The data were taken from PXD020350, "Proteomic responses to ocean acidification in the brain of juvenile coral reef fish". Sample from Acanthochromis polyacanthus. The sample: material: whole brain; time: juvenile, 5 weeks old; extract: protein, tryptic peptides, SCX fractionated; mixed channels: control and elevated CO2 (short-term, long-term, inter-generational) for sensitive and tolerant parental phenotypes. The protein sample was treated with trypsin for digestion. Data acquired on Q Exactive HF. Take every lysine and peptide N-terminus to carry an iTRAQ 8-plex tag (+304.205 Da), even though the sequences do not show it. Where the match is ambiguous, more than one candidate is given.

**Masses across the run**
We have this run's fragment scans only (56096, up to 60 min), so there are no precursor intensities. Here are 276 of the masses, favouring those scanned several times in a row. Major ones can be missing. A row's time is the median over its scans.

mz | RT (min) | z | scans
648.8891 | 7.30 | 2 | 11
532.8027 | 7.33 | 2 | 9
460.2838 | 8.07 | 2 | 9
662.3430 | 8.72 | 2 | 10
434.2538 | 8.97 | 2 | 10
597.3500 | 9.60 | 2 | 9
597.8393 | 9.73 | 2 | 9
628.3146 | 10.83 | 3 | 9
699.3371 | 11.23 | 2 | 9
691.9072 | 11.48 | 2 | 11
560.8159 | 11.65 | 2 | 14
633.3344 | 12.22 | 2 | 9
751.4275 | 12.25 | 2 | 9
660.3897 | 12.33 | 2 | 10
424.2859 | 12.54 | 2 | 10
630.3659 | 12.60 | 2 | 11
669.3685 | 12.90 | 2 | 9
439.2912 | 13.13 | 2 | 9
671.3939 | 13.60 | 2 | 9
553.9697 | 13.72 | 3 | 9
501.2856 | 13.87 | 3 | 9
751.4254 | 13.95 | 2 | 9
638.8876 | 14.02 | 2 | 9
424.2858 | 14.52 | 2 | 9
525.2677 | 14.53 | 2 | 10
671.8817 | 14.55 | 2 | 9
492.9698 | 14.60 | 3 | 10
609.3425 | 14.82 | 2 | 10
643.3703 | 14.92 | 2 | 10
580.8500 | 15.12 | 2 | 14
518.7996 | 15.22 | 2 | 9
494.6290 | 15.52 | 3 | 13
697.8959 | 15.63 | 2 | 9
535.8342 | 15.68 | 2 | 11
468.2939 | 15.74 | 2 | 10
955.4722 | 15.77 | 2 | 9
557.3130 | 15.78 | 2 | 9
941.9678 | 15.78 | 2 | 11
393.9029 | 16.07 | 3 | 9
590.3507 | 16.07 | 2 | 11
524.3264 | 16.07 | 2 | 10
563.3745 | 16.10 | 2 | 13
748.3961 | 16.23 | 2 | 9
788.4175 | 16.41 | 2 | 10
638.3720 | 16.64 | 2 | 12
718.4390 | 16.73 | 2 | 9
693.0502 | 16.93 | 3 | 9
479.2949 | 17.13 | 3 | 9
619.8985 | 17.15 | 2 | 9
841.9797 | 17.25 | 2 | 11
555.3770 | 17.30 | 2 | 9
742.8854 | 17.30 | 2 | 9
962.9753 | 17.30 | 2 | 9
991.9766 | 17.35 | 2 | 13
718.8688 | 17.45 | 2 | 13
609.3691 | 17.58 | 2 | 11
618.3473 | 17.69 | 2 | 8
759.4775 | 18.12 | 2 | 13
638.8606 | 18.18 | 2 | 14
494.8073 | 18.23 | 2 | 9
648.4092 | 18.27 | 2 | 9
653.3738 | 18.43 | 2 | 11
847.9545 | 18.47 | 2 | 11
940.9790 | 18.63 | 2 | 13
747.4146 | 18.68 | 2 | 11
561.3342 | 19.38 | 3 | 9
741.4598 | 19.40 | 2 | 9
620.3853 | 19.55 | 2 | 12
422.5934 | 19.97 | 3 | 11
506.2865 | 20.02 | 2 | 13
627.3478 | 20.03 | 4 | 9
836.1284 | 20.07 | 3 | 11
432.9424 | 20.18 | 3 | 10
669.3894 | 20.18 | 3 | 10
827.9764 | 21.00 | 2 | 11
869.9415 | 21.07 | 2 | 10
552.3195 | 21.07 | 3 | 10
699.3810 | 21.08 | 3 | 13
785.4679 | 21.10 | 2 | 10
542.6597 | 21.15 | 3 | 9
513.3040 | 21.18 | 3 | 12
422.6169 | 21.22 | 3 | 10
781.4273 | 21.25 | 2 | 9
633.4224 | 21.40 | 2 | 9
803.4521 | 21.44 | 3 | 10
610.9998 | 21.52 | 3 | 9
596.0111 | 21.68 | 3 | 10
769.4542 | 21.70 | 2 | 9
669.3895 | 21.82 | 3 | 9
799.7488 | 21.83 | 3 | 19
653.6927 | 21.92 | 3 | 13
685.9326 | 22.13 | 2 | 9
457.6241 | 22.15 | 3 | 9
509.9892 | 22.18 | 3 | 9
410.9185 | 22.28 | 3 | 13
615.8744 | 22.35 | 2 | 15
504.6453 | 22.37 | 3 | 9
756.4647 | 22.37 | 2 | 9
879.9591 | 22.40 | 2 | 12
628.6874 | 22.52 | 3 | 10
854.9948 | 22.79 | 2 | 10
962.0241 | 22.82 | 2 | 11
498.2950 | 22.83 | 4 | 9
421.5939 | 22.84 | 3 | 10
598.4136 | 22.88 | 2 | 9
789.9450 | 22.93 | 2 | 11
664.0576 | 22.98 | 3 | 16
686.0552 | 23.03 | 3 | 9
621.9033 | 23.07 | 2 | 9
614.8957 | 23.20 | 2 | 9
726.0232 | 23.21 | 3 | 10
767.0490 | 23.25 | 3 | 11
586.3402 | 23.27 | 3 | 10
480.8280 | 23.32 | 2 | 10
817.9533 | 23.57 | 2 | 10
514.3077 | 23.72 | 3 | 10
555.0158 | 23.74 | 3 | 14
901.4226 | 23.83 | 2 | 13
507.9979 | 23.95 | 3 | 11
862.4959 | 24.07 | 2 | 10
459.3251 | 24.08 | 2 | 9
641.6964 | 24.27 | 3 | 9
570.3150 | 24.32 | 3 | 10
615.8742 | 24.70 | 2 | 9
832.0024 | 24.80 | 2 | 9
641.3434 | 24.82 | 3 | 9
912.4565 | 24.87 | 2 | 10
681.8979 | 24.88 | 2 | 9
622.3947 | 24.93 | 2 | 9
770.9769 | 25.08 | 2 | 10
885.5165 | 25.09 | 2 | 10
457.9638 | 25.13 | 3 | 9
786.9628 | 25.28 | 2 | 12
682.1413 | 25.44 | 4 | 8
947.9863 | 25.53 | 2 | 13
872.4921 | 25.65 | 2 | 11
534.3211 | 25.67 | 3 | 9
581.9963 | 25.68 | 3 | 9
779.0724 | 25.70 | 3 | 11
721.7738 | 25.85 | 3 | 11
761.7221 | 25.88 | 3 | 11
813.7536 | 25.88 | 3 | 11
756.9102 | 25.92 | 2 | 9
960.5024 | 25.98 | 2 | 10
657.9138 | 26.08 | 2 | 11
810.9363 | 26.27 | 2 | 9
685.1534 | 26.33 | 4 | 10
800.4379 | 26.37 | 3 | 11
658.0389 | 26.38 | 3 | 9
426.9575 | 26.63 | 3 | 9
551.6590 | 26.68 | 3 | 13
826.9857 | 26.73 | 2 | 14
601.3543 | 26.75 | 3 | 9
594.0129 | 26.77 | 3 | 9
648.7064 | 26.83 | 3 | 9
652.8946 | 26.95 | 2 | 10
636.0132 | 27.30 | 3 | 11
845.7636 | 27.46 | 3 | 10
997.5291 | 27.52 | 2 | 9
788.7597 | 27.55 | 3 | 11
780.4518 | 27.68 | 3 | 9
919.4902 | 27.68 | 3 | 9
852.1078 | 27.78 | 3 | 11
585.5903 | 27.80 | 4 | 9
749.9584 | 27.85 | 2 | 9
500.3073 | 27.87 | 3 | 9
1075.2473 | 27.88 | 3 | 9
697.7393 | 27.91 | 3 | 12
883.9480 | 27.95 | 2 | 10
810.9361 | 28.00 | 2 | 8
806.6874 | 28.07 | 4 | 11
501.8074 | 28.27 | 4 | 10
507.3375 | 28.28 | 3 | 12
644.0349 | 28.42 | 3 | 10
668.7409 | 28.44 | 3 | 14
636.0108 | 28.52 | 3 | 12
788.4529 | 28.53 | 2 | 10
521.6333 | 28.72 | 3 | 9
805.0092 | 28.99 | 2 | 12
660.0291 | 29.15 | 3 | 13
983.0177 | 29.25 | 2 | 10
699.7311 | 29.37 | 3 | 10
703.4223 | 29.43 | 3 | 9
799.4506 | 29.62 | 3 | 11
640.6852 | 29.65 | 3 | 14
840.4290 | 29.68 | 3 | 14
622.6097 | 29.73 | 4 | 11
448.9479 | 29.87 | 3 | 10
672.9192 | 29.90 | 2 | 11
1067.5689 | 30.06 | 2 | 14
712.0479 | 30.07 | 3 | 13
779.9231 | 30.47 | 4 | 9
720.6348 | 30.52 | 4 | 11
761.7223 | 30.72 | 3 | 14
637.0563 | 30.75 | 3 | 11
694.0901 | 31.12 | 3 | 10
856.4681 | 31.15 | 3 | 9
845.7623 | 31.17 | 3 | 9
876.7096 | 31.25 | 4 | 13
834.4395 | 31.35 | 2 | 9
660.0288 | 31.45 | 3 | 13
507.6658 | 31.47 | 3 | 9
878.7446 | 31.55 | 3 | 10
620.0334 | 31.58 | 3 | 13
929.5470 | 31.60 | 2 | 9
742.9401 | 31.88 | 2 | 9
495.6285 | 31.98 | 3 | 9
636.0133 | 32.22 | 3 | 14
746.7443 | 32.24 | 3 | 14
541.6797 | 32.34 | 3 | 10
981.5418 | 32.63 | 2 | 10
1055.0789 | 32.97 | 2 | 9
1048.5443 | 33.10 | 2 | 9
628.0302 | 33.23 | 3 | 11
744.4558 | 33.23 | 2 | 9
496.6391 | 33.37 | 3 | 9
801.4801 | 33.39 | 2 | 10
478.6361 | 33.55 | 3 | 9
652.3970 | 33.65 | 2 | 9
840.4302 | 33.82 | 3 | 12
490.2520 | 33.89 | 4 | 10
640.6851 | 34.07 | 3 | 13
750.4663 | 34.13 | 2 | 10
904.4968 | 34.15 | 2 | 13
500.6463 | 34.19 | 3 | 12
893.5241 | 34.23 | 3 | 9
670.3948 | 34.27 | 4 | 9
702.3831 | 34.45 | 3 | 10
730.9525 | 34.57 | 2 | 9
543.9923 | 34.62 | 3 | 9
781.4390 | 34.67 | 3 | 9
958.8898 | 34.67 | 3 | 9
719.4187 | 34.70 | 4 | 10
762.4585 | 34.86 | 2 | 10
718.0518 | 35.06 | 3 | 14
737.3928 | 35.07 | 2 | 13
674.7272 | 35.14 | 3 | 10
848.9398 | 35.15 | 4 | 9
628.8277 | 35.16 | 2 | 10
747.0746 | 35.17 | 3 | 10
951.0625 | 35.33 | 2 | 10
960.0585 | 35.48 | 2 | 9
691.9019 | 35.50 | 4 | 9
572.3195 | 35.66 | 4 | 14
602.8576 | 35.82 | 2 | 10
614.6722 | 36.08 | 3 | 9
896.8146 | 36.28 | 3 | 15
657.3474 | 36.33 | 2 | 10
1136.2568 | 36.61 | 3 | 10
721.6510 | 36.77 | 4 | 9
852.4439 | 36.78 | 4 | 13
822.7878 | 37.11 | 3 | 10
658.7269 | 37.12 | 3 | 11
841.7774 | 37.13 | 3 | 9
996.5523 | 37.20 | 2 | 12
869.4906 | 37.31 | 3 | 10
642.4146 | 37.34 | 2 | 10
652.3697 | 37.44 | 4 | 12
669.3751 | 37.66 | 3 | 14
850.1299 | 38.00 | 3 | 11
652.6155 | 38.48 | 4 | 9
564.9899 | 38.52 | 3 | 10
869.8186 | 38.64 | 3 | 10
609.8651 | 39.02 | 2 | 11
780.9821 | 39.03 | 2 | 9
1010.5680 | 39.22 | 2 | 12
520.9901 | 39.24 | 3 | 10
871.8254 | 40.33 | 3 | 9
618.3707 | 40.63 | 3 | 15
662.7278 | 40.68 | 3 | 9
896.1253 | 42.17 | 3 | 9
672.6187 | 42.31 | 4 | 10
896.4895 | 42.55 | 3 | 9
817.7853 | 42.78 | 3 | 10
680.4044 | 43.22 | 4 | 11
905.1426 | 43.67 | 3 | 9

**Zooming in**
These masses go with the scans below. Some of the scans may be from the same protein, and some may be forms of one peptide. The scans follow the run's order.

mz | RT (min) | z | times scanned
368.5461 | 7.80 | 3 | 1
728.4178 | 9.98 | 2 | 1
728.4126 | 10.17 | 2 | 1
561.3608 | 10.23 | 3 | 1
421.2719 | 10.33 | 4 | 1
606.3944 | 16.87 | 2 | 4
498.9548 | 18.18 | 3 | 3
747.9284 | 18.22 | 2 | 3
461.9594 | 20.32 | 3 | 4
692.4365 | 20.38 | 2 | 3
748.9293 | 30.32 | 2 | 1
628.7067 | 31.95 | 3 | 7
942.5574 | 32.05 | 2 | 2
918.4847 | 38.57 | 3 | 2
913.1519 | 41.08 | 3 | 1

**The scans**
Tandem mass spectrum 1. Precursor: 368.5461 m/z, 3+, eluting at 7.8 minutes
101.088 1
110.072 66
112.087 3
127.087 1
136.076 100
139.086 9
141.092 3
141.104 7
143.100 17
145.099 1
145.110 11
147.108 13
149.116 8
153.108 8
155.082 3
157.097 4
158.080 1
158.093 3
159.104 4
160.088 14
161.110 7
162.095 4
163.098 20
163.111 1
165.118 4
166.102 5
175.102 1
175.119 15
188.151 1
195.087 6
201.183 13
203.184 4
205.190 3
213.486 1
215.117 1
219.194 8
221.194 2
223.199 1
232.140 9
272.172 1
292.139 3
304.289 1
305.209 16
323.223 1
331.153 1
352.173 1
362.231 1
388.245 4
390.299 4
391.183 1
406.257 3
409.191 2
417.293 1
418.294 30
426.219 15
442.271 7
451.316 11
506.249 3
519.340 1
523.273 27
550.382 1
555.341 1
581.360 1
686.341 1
Candidates, best first:
1. IYPGHGR | 98%
From: Large ribosomal subunit protein eL24 (A0A3Q1GCE7)
Peaks accounted for:
  110.072 imm(H)
  112.087 imm(R-NH3)
  127.087 internal-PG-CO
  136.076 imm(Y)
  155.082 internal-PG
  158.093 y1-NH3
  175.119 y1
  195.087 internal-GH
  232.140 y2
  292.139 internal-PGH
  352.173 y3-NH3
  390.299 a1
  409.191 y4-NH3
  418.294 b1
  426.219 y4
  506.249 y5-NH3
  523.273 y5
  581.360 b2
  686.341 y6

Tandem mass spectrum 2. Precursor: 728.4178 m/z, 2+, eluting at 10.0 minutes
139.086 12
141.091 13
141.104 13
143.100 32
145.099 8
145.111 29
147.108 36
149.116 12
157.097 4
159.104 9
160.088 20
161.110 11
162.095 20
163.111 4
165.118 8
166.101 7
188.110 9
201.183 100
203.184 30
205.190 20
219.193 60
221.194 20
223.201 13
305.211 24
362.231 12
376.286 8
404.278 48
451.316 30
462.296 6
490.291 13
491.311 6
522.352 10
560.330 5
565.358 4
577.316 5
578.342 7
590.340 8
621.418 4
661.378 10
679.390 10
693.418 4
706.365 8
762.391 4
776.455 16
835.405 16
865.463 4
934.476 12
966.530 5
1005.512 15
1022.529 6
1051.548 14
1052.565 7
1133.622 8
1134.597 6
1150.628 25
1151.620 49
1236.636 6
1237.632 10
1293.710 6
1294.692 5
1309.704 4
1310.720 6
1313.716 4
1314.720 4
Candidates, best first:
1. GQSEEVAK | 90%
From: Large ribosomal subunit protein eL24 (A0A3Q1GCE7)
Peaks accounted for:
  305.211 intact tag
  362.231 b1
  451.316 y1
  462.296 a2
  490.291 b2
  522.352 y2
  577.316 b3
  621.418 y3
  706.365 b4
  835.405 b5
  934.476 b6
  966.530 y6
  1005.512 b7

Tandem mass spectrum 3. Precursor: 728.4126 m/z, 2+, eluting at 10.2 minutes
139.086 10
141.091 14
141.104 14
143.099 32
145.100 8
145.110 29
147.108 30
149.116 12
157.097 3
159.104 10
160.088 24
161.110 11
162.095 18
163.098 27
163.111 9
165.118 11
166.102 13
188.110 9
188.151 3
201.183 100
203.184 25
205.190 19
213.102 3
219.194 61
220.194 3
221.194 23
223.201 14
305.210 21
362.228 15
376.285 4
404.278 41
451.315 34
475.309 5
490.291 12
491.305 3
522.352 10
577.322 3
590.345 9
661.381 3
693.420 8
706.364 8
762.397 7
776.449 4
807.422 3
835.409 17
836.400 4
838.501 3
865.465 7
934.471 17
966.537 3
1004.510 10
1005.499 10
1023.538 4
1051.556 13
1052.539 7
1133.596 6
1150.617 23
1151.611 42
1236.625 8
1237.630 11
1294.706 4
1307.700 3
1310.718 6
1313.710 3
The same precursor as scan 2 and at about the same time. Recurring here: scan 2's b3, b4, b5, b6, b7, y1, y2 and y6.
Candidates, best first:
1. GQSEEVAK | 90%
From: Large ribosomal subunit protein eL24 (A0A3Q1GCE7)
Peaks accounted for:
  305.210 intact tag
  362.228 b1
  451.315 y1
  490.291 b2
  522.352 y2
  577.322 b3
  706.364 b4
  835.409 b5
  934.471 b6
  966.537 y6
  1005.499 b7

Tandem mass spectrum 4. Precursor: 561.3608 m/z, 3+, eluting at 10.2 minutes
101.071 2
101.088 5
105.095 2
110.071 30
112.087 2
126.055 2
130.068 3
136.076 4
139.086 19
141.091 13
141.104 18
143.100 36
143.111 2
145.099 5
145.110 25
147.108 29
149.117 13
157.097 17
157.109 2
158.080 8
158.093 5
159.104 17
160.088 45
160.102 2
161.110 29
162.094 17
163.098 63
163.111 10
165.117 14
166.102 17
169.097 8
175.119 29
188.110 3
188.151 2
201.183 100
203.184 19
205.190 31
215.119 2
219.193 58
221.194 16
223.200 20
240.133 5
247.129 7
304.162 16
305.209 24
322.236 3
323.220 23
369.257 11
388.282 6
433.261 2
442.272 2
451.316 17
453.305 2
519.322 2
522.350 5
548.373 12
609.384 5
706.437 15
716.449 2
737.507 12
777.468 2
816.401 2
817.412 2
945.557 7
Candidates, best first:
1. KPAAPSAK | 90%
From: Large ribosomal subunit protein eL24 (A0A3Q1GCE7)
Peaks accounted for:
  305.209 intact tag
  369.257 b1 2+
  451.316 y1
  453.305 b3 2+
  522.350 y2
  609.384 y3
  706.437 y4
  737.507 b1
  777.468 y5
  945.557 y7

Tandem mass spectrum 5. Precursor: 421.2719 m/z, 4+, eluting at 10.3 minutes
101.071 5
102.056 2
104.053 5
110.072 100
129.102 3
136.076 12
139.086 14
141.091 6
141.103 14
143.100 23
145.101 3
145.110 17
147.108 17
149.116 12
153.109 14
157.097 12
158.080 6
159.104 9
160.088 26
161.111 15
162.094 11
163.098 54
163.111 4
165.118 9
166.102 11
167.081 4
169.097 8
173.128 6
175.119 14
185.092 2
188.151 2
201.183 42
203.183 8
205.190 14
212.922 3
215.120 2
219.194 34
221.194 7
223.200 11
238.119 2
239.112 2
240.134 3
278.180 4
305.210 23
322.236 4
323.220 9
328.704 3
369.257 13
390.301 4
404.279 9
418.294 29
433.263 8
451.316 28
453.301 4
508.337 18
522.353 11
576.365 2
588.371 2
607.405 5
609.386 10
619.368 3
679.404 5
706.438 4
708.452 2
The same neutral mass as scan 4, in a different charge state and at about the same time. Recurring here: that scan's b1 2+, b3 2+, y1, y2, y3 and y4.
Candidates, best first:
1. KPAAPSAK | 90%
From: Large ribosomal subunit protein eL24 (A0A3Q1GCE7)
Peaks accounted for:
  305.210 intact tag
  369.257 b1 2+
  451.316 y1
  453.301 b3 2+
  522.353 y2
  609.386 y3
  706.438 y4

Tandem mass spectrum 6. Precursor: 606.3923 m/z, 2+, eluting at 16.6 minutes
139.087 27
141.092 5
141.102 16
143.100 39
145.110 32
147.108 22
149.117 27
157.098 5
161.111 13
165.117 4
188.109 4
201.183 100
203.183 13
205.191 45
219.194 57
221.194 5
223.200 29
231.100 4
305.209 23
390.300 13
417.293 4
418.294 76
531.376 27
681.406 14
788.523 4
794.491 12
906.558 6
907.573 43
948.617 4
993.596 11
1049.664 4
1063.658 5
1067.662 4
Candidates, best first: no peptide assigned

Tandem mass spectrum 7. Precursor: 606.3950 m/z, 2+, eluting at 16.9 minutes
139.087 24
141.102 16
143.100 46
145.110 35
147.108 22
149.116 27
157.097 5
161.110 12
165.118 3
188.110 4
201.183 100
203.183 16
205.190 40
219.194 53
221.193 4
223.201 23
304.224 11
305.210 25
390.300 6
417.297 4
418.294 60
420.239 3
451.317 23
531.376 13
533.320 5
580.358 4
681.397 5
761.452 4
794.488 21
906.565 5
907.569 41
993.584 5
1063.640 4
Candidates, best first: no reliable match

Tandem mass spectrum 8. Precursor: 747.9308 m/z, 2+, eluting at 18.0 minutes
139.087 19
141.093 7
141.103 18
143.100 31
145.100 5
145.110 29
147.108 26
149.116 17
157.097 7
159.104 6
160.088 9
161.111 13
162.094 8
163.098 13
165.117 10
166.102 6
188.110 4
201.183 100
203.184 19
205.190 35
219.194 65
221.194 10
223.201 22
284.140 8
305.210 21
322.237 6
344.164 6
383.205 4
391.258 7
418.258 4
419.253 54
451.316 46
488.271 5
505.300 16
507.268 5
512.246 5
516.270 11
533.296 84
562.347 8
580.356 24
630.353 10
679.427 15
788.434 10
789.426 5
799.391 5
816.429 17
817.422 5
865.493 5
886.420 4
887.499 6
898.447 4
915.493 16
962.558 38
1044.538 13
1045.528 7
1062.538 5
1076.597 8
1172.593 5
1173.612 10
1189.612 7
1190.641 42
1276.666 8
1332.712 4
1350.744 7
Candidates, best first:
1. NNPWVEK | 99%
From: Guanine nucleotide-binding protein subunit gamma (A0A3Q1F2M9)
Peaks accounted for:
  305.210 intact tag
  383.205 internal-PWV
  391.258 a1
  419.253 b1
  451.316 y1
  505.300 a2
  512.246 internal-PWVE
  516.270 b2-NH3
  533.296 b2
  562.347 y2-H2O
  580.356 y2
  630.353 b3
  679.427 y3
  788.434 a4
  799.391 b4-NH3
  816.429 b4
  865.493 y4
  887.499 a5
  915.493 b5
  962.558 y5
  1044.538 b6
  1076.597 y6

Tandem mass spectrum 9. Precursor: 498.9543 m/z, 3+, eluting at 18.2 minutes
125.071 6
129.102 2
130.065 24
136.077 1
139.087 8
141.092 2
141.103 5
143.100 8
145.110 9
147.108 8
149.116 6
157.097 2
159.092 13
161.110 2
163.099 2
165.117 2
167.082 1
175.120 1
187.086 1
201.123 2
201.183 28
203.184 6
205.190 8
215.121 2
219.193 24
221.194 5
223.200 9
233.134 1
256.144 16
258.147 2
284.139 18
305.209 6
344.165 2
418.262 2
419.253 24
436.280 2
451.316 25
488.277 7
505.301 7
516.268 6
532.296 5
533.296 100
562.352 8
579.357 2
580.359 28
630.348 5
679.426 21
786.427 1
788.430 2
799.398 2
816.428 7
Same neutral mass as scan 8, at another charge and at about the same time. Shared peaks include that scan's b1, b2, b3, b4, y1, y2 and y3.
Candidates, best first:
1. NNPWVEK | 99%
From: Guanine nucleotide-binding protein subunit gamma (A0A3Q1F2M9)
Peaks accounted for:
  159.092 imm(W)
  256.144 internal-PW-CO
  284.139 internal-PW
  305.209 intact tag
  419.253 b1
  451.316 y1
  505.301 a2
  516.268 b2-NH3
  533.296 b2
  562.352 y2-H2O
  580.359 y2
  630.348 b3
  679.426 y3
  788.430 a4
  799.398 b4-NH3
  816.428 b4

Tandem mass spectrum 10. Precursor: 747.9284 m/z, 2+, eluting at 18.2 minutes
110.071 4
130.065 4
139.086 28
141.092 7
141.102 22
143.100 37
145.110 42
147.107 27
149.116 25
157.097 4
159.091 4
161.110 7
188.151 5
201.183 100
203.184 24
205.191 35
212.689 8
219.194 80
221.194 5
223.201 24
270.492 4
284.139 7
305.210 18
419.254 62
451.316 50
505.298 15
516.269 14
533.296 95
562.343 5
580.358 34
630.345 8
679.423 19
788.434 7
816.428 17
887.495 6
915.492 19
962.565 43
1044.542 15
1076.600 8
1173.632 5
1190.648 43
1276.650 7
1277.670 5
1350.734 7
The same neutral mass as scan 9, at another charge and at about the same time. The peaks in common include scan 9's b1, b2, b3, b4, y1, y2 and y3.
Candidates, best first:
1. NNPWVEK | 99%
From: Guanine nucleotide-binding protein subunit gamma (A0A3Q1F2M9)
Peaks accounted for:
  159.091 imm(W)
  284.139 internal-PW
  305.210 intact tag
  419.254 b1
  451.316 y1
  505.298 a2
  516.269 b2-NH3
  533.296 b2
  562.343 y2-H2O
  580.358 y2
  630.345 b3
  679.423 y3
  788.434 a4
  816.428 b4
  887.495 a5
  915.492 b5
  962.565 y5
  1044.542 b6
  1076.600 y6

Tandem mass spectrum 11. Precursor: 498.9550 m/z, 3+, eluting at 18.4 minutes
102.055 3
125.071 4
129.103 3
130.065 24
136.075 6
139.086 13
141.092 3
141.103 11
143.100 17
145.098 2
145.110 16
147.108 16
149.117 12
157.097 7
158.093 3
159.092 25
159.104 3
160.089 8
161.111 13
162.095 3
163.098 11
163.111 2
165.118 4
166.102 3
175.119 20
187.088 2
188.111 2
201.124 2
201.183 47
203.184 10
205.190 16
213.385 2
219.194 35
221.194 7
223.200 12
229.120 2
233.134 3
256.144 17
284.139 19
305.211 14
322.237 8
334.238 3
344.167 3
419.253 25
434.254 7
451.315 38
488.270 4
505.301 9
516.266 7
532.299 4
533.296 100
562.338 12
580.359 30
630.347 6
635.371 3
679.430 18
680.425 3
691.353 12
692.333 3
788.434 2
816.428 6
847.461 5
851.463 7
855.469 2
The same neutral mass as scan 10, at another charge and at about the same time. Shared peaks include that scan's b1, b2, b3, b4, y1, y2 and y3.
Candidates, best first:
1. NNPWVEK | 99%
From: Guanine nucleotide-binding protein subunit gamma (A0A3Q1F2M9)
Peaks accounted for:
  102.055 imm(E)
  159.092 imm(W)
  305.211 intact tag
  419.253 b1
  451.315 y1
  505.301 a2
  516.266 b2-NH3
  533.296 b2
  580.359 y2
  630.347 b3
  679.430 y3
  788.434 a4
  816.428 b4

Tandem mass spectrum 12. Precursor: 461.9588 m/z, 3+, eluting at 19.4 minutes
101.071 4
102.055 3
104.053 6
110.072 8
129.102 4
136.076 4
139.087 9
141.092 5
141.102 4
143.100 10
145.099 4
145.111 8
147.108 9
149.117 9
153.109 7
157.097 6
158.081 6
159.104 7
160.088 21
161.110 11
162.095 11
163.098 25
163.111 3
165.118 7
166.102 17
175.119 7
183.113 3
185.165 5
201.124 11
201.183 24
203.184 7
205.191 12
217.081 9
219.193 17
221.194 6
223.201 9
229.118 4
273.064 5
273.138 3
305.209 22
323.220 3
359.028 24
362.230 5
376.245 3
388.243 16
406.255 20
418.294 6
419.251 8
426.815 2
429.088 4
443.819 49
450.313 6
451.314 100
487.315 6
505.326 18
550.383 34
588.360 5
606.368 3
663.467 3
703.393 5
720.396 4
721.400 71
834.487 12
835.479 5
Candidates, best first:
1. TVTDLVK | 99%
From: Guanine nucleotide-binding protein subunit gamma (A0A3Q1F2M9)
Peaks accounted for:
  305.209 intact tag
  406.255 b1
  451.314 y1
  487.315 b2-H2O
  505.326 b2
  550.383 y2
  588.360 b3-H2O
  606.368 b3
  663.467 y3
  703.393 b4-H2O
  721.400 b4
  834.487 b5

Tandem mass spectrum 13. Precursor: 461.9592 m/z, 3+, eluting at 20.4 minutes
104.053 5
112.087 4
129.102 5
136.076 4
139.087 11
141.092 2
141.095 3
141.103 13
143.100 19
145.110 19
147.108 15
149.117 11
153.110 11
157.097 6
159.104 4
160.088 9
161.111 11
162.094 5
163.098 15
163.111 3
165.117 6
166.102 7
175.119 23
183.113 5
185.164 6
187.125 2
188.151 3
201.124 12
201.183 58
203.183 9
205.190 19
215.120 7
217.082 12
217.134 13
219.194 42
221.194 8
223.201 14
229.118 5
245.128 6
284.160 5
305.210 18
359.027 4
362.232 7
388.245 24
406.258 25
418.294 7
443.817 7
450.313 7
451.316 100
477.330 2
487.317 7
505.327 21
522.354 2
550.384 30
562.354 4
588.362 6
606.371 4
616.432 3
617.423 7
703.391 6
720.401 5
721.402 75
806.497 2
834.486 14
Same precursor as scan 12. Recurring here: that scan's b1, b2, b3, b4, b5, y1 and y2.
Candidates, best first:
1. TVTDLVK | 99%
From: Guanine nucleotide-binding protein subunit gamma (A0A3Q1F2M9)
Peaks accounted for:
  305.210 intact tag
  406.258 b1
  451.316 y1
  477.330 a2
  487.317 b2-H2O
  505.327 b2
  550.384 y2
  588.362 b3-H2O
  606.371 b3
  703.391 b4-H2O
  721.402 b4
  834.486 b5

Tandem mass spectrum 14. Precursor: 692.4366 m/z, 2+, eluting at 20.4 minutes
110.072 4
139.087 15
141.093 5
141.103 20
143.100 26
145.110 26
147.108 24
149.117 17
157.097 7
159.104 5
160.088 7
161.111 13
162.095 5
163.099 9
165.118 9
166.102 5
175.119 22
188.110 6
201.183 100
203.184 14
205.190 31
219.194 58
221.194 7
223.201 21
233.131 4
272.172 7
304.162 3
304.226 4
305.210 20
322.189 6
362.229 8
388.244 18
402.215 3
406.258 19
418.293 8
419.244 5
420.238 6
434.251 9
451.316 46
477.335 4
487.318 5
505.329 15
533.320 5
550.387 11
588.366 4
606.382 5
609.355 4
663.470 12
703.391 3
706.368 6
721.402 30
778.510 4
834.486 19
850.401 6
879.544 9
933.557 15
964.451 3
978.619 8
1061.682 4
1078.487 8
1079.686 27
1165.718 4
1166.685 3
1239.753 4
The same neutral mass as scan 13, at another charge and at about the same time. The peaks in common include that scan's b1, b2, b3, b4, b5, y1 and y2.
Candidates, best first:
1. TVTDLVK | 99%
From: Guanine nucleotide-binding protein subunit gamma (A0A3Q1F2M9)
Peaks accounted for:
  305.210 intact tag
  406.258 b1
  451.316 y1
  477.335 a2
  487.318 b2-H2O
  505.329 b2
  550.387 y2
  588.366 b3-H2O
  606.382 b3
  663.470 y3
  703.391 b4-H2O
  721.402 b4
  834.486 b5
  879.544 y5
  933.557 b6
  978.619 y6

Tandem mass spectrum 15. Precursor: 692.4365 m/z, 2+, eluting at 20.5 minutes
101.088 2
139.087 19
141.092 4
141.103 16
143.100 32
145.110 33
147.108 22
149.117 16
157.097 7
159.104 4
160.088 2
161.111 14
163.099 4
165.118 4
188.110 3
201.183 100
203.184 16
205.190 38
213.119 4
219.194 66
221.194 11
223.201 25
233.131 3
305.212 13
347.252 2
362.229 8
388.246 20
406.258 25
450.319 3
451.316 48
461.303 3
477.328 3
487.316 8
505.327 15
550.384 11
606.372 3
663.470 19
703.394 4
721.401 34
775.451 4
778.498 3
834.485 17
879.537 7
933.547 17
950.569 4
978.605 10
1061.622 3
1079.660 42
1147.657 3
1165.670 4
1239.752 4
The same precursor as scan 14 and at about the same time. The peaks in common include that scan's b4, b5, b6, y1, y2, y3, y5 and y6.
Candidates, best first:
1. TVTDLVK | 99%
From: Guanine nucleotide-binding protein subunit gamma (A0A3Q1F2M9)
Peaks accounted for:
  305.212 intact tag
  406.258 b1
  451.316 y1
  477.328 a2
  487.316 b2-H2O
  505.327 b2
  550.384 y2
  606.372 b3
  663.470 y3
  703.394 b4-H2O
  721.401 b4
  778.498 y4
  834.485 b5
  879.537 y5
  933.547 b6
  978.605 y6

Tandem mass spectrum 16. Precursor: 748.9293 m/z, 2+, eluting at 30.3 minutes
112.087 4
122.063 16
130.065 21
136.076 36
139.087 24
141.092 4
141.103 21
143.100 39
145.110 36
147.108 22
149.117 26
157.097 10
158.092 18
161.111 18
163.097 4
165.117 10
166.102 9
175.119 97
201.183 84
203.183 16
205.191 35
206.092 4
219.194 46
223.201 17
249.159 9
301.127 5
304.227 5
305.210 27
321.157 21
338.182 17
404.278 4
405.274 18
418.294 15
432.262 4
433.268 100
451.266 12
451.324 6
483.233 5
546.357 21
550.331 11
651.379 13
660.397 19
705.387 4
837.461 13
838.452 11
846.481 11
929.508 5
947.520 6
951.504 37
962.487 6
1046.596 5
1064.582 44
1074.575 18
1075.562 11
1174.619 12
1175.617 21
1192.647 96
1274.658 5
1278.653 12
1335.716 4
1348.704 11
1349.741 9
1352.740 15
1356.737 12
Candidates, best first:
1. QINWTVLYR | 99%
From: Large ribosomal subunit protein eL24 (A0A3Q1GCE7)
Peaks accounted for:
  112.087 imm(R-NH3)
  136.076 imm(Y)
  158.092 y1-NH3
  175.119 y1
  305.210 intact tag
  321.157 y2-NH3
  338.182 y2
  405.274 a1
  433.268 b1
  451.266 y3
  546.357 b2
  550.331 y4
  651.379 y5
  660.397 b3
  837.461 y6
  846.481 b4
  929.508 b5-H2O
  947.520 b5
  951.504 y7
  1046.596 b6
  1064.582 y8

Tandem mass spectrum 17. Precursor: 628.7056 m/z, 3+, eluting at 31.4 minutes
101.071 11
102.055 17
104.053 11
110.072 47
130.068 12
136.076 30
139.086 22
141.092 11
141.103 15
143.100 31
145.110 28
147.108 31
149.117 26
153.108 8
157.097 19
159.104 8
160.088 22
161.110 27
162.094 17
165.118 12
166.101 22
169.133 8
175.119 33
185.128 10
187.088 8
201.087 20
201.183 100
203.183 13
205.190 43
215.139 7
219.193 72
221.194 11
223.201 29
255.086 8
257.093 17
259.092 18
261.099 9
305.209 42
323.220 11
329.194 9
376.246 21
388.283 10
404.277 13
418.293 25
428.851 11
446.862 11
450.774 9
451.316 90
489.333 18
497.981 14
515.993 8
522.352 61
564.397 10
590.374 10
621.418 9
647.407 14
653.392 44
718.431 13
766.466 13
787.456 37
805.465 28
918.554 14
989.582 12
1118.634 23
Candidates, best first:
1. AITGASLAEIMAK | 99%
From: Large ribosomal subunit protein eL24 (A0A3Q1GCE7)
Peaks accounted for:
  102.055 imm(E)
  104.053 imm(M)
  305.209 intact tag
  376.246 b1
  451.316 y1
  489.333 b2
  522.352 y2
  590.374 b3
  647.407 b4
  653.392 y3
  718.431 b5
  766.466 y4
  787.456 b6-H2O
  805.465 b6
  918.554 b7
  989.582 b8
  1118.634 b9

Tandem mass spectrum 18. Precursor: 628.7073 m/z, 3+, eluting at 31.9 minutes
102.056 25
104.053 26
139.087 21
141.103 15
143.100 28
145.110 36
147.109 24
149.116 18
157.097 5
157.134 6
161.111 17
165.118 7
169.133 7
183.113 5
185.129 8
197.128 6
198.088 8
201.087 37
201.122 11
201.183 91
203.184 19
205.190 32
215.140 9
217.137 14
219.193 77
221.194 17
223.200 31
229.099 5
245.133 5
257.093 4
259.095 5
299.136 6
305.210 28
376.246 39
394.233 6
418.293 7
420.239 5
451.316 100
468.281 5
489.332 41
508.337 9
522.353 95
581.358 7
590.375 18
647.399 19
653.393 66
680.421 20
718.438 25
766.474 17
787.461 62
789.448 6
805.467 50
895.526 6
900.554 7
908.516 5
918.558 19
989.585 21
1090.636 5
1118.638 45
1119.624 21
Same precursor as scan 17. Shared peaks include scan 17's b6, b7, b8, b9, y1, y2, y3 and y4.
Candidates, best first:
1. AITGASLAEIMAK | 99%
From: Large ribosomal subunit protein eL24 (A0A3Q1GCE7)
Peaks accounted for:
  102.056 imm(E)
  104.053 imm(M)
  157.134 internal-LA-CO
  183.113 internal-SL-H2O
  185.129 internal-LA
  197.128 internal-IT-H2O
  201.087 internal-AE
  201.122 internal-SL
  215.140 internal-IT
  217.137 internal-IM-CO
  245.133 internal-IM
  305.210 intact tag
  376.246 b1
  451.316 y1
  489.332 b2
  522.353 y2
  590.375 b3
  647.399 b4
  653.393 y3
  718.438 b5
  766.474 y4
  787.461 b6-H2O
  805.467 b6
  895.526 y5
  900.554 b7-H2O
  918.558 b7
  989.585 b8
  1090.636 a9
  1118.638 b9

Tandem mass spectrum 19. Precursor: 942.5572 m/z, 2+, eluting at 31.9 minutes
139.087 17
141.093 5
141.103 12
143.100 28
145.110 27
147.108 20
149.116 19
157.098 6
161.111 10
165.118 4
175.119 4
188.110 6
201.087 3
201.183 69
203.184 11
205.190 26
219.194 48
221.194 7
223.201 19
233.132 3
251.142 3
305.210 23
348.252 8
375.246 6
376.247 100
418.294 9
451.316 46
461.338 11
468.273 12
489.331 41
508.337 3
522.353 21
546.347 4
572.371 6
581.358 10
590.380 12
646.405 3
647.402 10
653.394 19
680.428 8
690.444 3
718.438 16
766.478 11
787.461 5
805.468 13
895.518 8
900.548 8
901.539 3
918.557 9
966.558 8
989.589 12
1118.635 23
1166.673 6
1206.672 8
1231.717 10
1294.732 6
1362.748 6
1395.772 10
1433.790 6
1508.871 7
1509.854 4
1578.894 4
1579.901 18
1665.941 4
The same neutral mass as scan 18, in a different charge state and at about the same time. Shared peaks include that scan's b7, b8, b9, y1, y2, y3, y4 and y5.
Candidates, best first:
1. AITGASLAEIMAK | 99%
From: Large ribosomal subunit protein eL24 (A0A3Q1GCE7)
Peaks accounted for:
  201.087 internal-AE
  305.210 intact tag
  348.252 a1
  376.247 b1
  451.316 y1
  461.338 a2
  489.331 b2
  522.353 y2
  572.371 b3-H2O
  590.380 b3
  647.402 b4
  653.394 y3
  690.444 a5
  718.438 b5
  766.478 y4
  787.461 b6-H2O
  805.468 b6
  895.518 y5
  900.548 b7-H2O
  918.557 b7
  966.558 y6
  989.589 b8
  1118.635 b9
  1166.673 y8
  1231.717 b10
  1294.732 y10
  1362.748 b11
  1395.772 y11
  1433.790 b12
  1508.871 y12

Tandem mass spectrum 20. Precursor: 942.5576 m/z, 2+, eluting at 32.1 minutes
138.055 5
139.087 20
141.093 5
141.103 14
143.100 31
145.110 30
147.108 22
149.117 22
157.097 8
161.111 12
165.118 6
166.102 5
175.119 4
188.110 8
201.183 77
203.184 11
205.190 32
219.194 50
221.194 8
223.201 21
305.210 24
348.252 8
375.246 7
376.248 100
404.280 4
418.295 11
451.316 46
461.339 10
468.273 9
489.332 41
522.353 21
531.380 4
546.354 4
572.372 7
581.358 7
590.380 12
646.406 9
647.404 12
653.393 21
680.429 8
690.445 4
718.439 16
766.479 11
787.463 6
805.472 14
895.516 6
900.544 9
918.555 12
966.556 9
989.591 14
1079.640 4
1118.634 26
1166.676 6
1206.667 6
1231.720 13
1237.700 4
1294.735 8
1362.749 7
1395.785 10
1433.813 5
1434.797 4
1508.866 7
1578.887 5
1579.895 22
Same neutral mass as scan 18, in a different charge state and at about the same time. The peaks in common include that scan's b7, b8, b9, y1, y2, y3, y4 and y5.
Candidates, best first:
1. AITGASLAEIMAK | 99%
From: Large ribosomal subunit protein eL24 (A0A3Q1GCE7)
Peaks accounted for:
  305.210 intact tag
  348.252 a1
  376.248 b1
  451.316 y1
  461.339 a2
  489.332 b2
  522.353 y2
  572.372 b3-H2O
  590.380 b3
  647.404 b4
  653.393 y3
  690.445 a5
  718.439 b5
  766.479 y4
  787.463 b6-H2O
  805.472 b6
  895.516 y5
  900.544 b7-H2O
  918.555 b7
  966.556 y6
  989.591 b8
  1079.640 y7
  1118.634 b9
  1166.676 y8
  1231.720 b10
  1237.700 y9
  1294.735 y10
  1362.749 b11
  1395.785 y11
  1433.813 b12
  1508.866 y12

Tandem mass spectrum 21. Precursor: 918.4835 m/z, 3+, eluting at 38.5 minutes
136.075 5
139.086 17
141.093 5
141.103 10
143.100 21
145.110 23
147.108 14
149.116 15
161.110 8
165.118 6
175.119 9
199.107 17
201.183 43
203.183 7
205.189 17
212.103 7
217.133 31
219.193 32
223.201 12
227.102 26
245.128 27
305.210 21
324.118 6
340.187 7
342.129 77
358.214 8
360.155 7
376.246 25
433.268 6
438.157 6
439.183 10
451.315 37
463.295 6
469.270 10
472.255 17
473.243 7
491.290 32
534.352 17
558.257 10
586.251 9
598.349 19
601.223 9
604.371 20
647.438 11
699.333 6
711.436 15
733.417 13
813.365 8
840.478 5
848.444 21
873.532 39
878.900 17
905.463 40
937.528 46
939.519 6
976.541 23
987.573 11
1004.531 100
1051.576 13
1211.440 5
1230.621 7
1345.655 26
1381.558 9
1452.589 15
Candidates, best first:
1. WIEDGVPEDPFLNPELM(ox)K | 99%
From: Guanine nucleotide-binding protein subunit gamma (A0A3Q1F2M9)
Peaks accounted for:
  305.210 intact tag
  324.118 internal-PED-H2O
  340.187 internal-PEL
  342.129 internal-PED
  358.214 internal-PFL
  360.155 internal-DPF
  439.183 internal-PEDP
  451.315 y1
  463.295 a1
  469.270 y5 2+
  472.255 internal-PFLN
  491.290 b1
  534.352 y2-CH4SO
  586.251 internal-PEDPF
  598.349 y2
  604.371 b2
  647.438 y3-CH4SO
  699.333 internal-PEDPFL
  711.436 y3
  733.417 b3
  840.478 y4
  848.444 b4
  873.532 y5-CH4SO
  905.463 b5
  937.528 y5
  976.541 a6
  987.573 y6-CH4SO
  1004.531 b6
  1051.576 y6
  1230.621 b8
  1345.655 b9

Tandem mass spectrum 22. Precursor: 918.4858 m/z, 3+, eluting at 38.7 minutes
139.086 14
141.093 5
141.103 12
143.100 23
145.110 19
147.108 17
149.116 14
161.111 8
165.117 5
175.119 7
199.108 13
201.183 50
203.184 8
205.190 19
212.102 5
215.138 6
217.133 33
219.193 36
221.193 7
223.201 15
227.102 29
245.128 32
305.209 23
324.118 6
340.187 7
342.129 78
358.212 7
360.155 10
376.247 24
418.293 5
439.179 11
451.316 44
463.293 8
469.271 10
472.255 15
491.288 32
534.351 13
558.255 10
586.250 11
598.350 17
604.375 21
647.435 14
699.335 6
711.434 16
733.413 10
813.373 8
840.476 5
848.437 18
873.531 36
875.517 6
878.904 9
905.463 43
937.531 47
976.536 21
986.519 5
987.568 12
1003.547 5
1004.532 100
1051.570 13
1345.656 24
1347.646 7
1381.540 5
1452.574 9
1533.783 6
Same precursor as scan 21 and at about the same time. Shared peaks include that scan's b9, y1, y2, y3, y4, y5, y5 2+ and y6.
Candidates, best first:
1. WIEDGVPEDPFLNPELM(ox)K | 99%
From: Guanine nucleotide-binding protein subunit gamma (A0A3Q1F2M9)
Peaks accounted for:
  305.209 intact tag
  324.118 internal-PED-H2O
  340.187 internal-PEL
  342.129 internal-PED
  358.212 internal-PFL
  360.155 internal-DPF
  439.179 internal-PEDP
  451.316 y1
  463.293 a1
  469.271 y5 2+
  472.255 internal-PFLN
  491.288 b1
  534.351 y2-CH4SO
  586.250 internal-PEDPF
  598.350 y2
  604.375 b2
  647.435 y3-CH4SO
  699.335 internal-PEDPFL
  711.434 y3
  733.413 b3
  840.476 y4
  848.437 b4
  873.531 y5-CH4SO
  905.463 b5
  937.531 y5
  976.536 a6
  986.519 b6-H2O
  987.568 y6-CH4SO
  1004.532 b6
  1051.570 y6
  1345.656 b9

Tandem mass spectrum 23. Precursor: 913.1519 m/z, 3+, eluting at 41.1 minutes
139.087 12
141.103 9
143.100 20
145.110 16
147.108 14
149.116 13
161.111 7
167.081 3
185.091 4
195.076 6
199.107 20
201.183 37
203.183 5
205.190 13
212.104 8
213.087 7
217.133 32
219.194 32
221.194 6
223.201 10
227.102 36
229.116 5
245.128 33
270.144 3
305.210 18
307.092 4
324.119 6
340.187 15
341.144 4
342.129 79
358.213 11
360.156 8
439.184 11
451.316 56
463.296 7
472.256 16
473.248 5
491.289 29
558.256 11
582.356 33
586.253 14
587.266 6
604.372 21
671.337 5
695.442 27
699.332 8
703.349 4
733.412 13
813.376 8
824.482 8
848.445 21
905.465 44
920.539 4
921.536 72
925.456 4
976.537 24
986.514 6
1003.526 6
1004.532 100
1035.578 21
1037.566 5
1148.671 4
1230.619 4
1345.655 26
Relative to scan 21, the neutral mass is about 15.99 Da lighter. Shared peaks include that scan's b2, b3, b4, b5, b6, b8, b9 and y1. Shifted by that mass: scan 21's y2 to 582.356, y3 to 695.442, y4 to 824.482, y5 to 921.536, y6 to 1035.578.
Candidates, best first:
1. WIEDGVPEDPFLNPELMK | 99%
From: Guanine nucleotide-binding protein subunit gamma (A0A3Q1F2M9)
Peaks accounted for:
  185.091 internal-DP-CO
  199.107 internal-PE-CO
  212.104 internal-NP
  213.087 internal-DP
  217.133 internal-PF-CO
  227.102 internal-PE
  245.128 internal-PF
  305.210 intact tag
  324.119 internal-PED-H2O
  340.187 internal-PEL
  341.144 internal-NPE
  342.129 internal-PED
  358.213 internal-PFL
  360.156 internal-DPF
  439.184 internal-PEDP
  451.316 y1
  463.296 a1
  472.256 internal-PFLN
  491.289 b1
  582.356 y2
  586.253 internal-PEDPF
  604.372 b2
  695.442 y3
  699.332 internal-PEDPFL
  733.412 b3
  824.482 y4
  848.445 b4
  905.465 b5
  921.536 y5
  976.537 a6
  986.514 b6-H2O
  1004.532 b6
  1035.578 y6
  1148.671 y7
  1230.619 b8
  1345.655 b9

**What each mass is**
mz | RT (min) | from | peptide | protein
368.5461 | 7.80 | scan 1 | IYPGHGR | Large ribosomal subunit protein eL24 (A0A3Q1GCE7)
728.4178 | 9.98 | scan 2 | GQSEEVAK | Large ribosomal subunit protein eL24 (A0A3Q1GCE7)
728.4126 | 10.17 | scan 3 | GQSEEVAK | Large ribosomal subunit protein eL24 (A0A3Q1GCE7)
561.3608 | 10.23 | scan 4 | KPAAPSAK | Large ribosomal subunit protein eL24 (A0A3Q1GCE7)
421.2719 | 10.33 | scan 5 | KPAAPSAK | Large ribosomal subunit protein eL24 (A0A3Q1GCE7)
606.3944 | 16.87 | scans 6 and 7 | unlabelled | -
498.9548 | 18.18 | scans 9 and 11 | NNPWVEK | Guanine nucleotide-binding protein subunit gamma (A0A3Q1F2M9)
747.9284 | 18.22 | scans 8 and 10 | NNPWVEK | Guanine nucleotide-binding protein subunit gamma (A0A3Q1F2M9)
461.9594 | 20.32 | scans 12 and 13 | TVTDLVK | Guanine nucleotide-binding protein subunit gamma (A0A3Q1F2M9)
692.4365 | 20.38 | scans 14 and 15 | TVTDLVK | Guanine nucleotide-binding protein subunit gamma (A0A3Q1F2M9)
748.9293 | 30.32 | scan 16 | QINWTVLYR | Large ribosomal subunit protein eL24 (A0A3Q1GCE7)
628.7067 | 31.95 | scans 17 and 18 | AITGASLAEIMAK | Large ribosomal subunit protein eL24 (A0A3Q1GCE7)
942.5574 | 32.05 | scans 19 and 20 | AITGASLAEIMAK | Large ribosomal subunit protein eL24 (A0A3Q1GCE7)
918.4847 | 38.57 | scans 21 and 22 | WIEDGVPEDPFLNPELM(ox)K | Guanine nucleotide-binding protein subunit gamma (A0A3Q1F2M9)
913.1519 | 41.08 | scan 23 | WIEDGVPEDPFLNPELMK | Guanine nucleotide-binding protein subunit gamma (A0A3Q1F2M9)

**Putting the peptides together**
- Scans 1, 2, 3, 4, 5, 16, 17, 18, 19 and 20: 5 peptides of Large ribosomal subunit protein eL24 (A0A3Q1GCE7). These scans cover residues 13-19, 48-56, 62-69, 81-93 and 124-131 of its 167 residues.
- Scans 8, 9, 10, 11, 12, 13, 14, 15, 21, 22 and 23: 3 peptides of Guanine nucleotide-binding protein subunit gamma (A0A3Q1F2M9). These scans cover residues 30-61 of its 67 residues.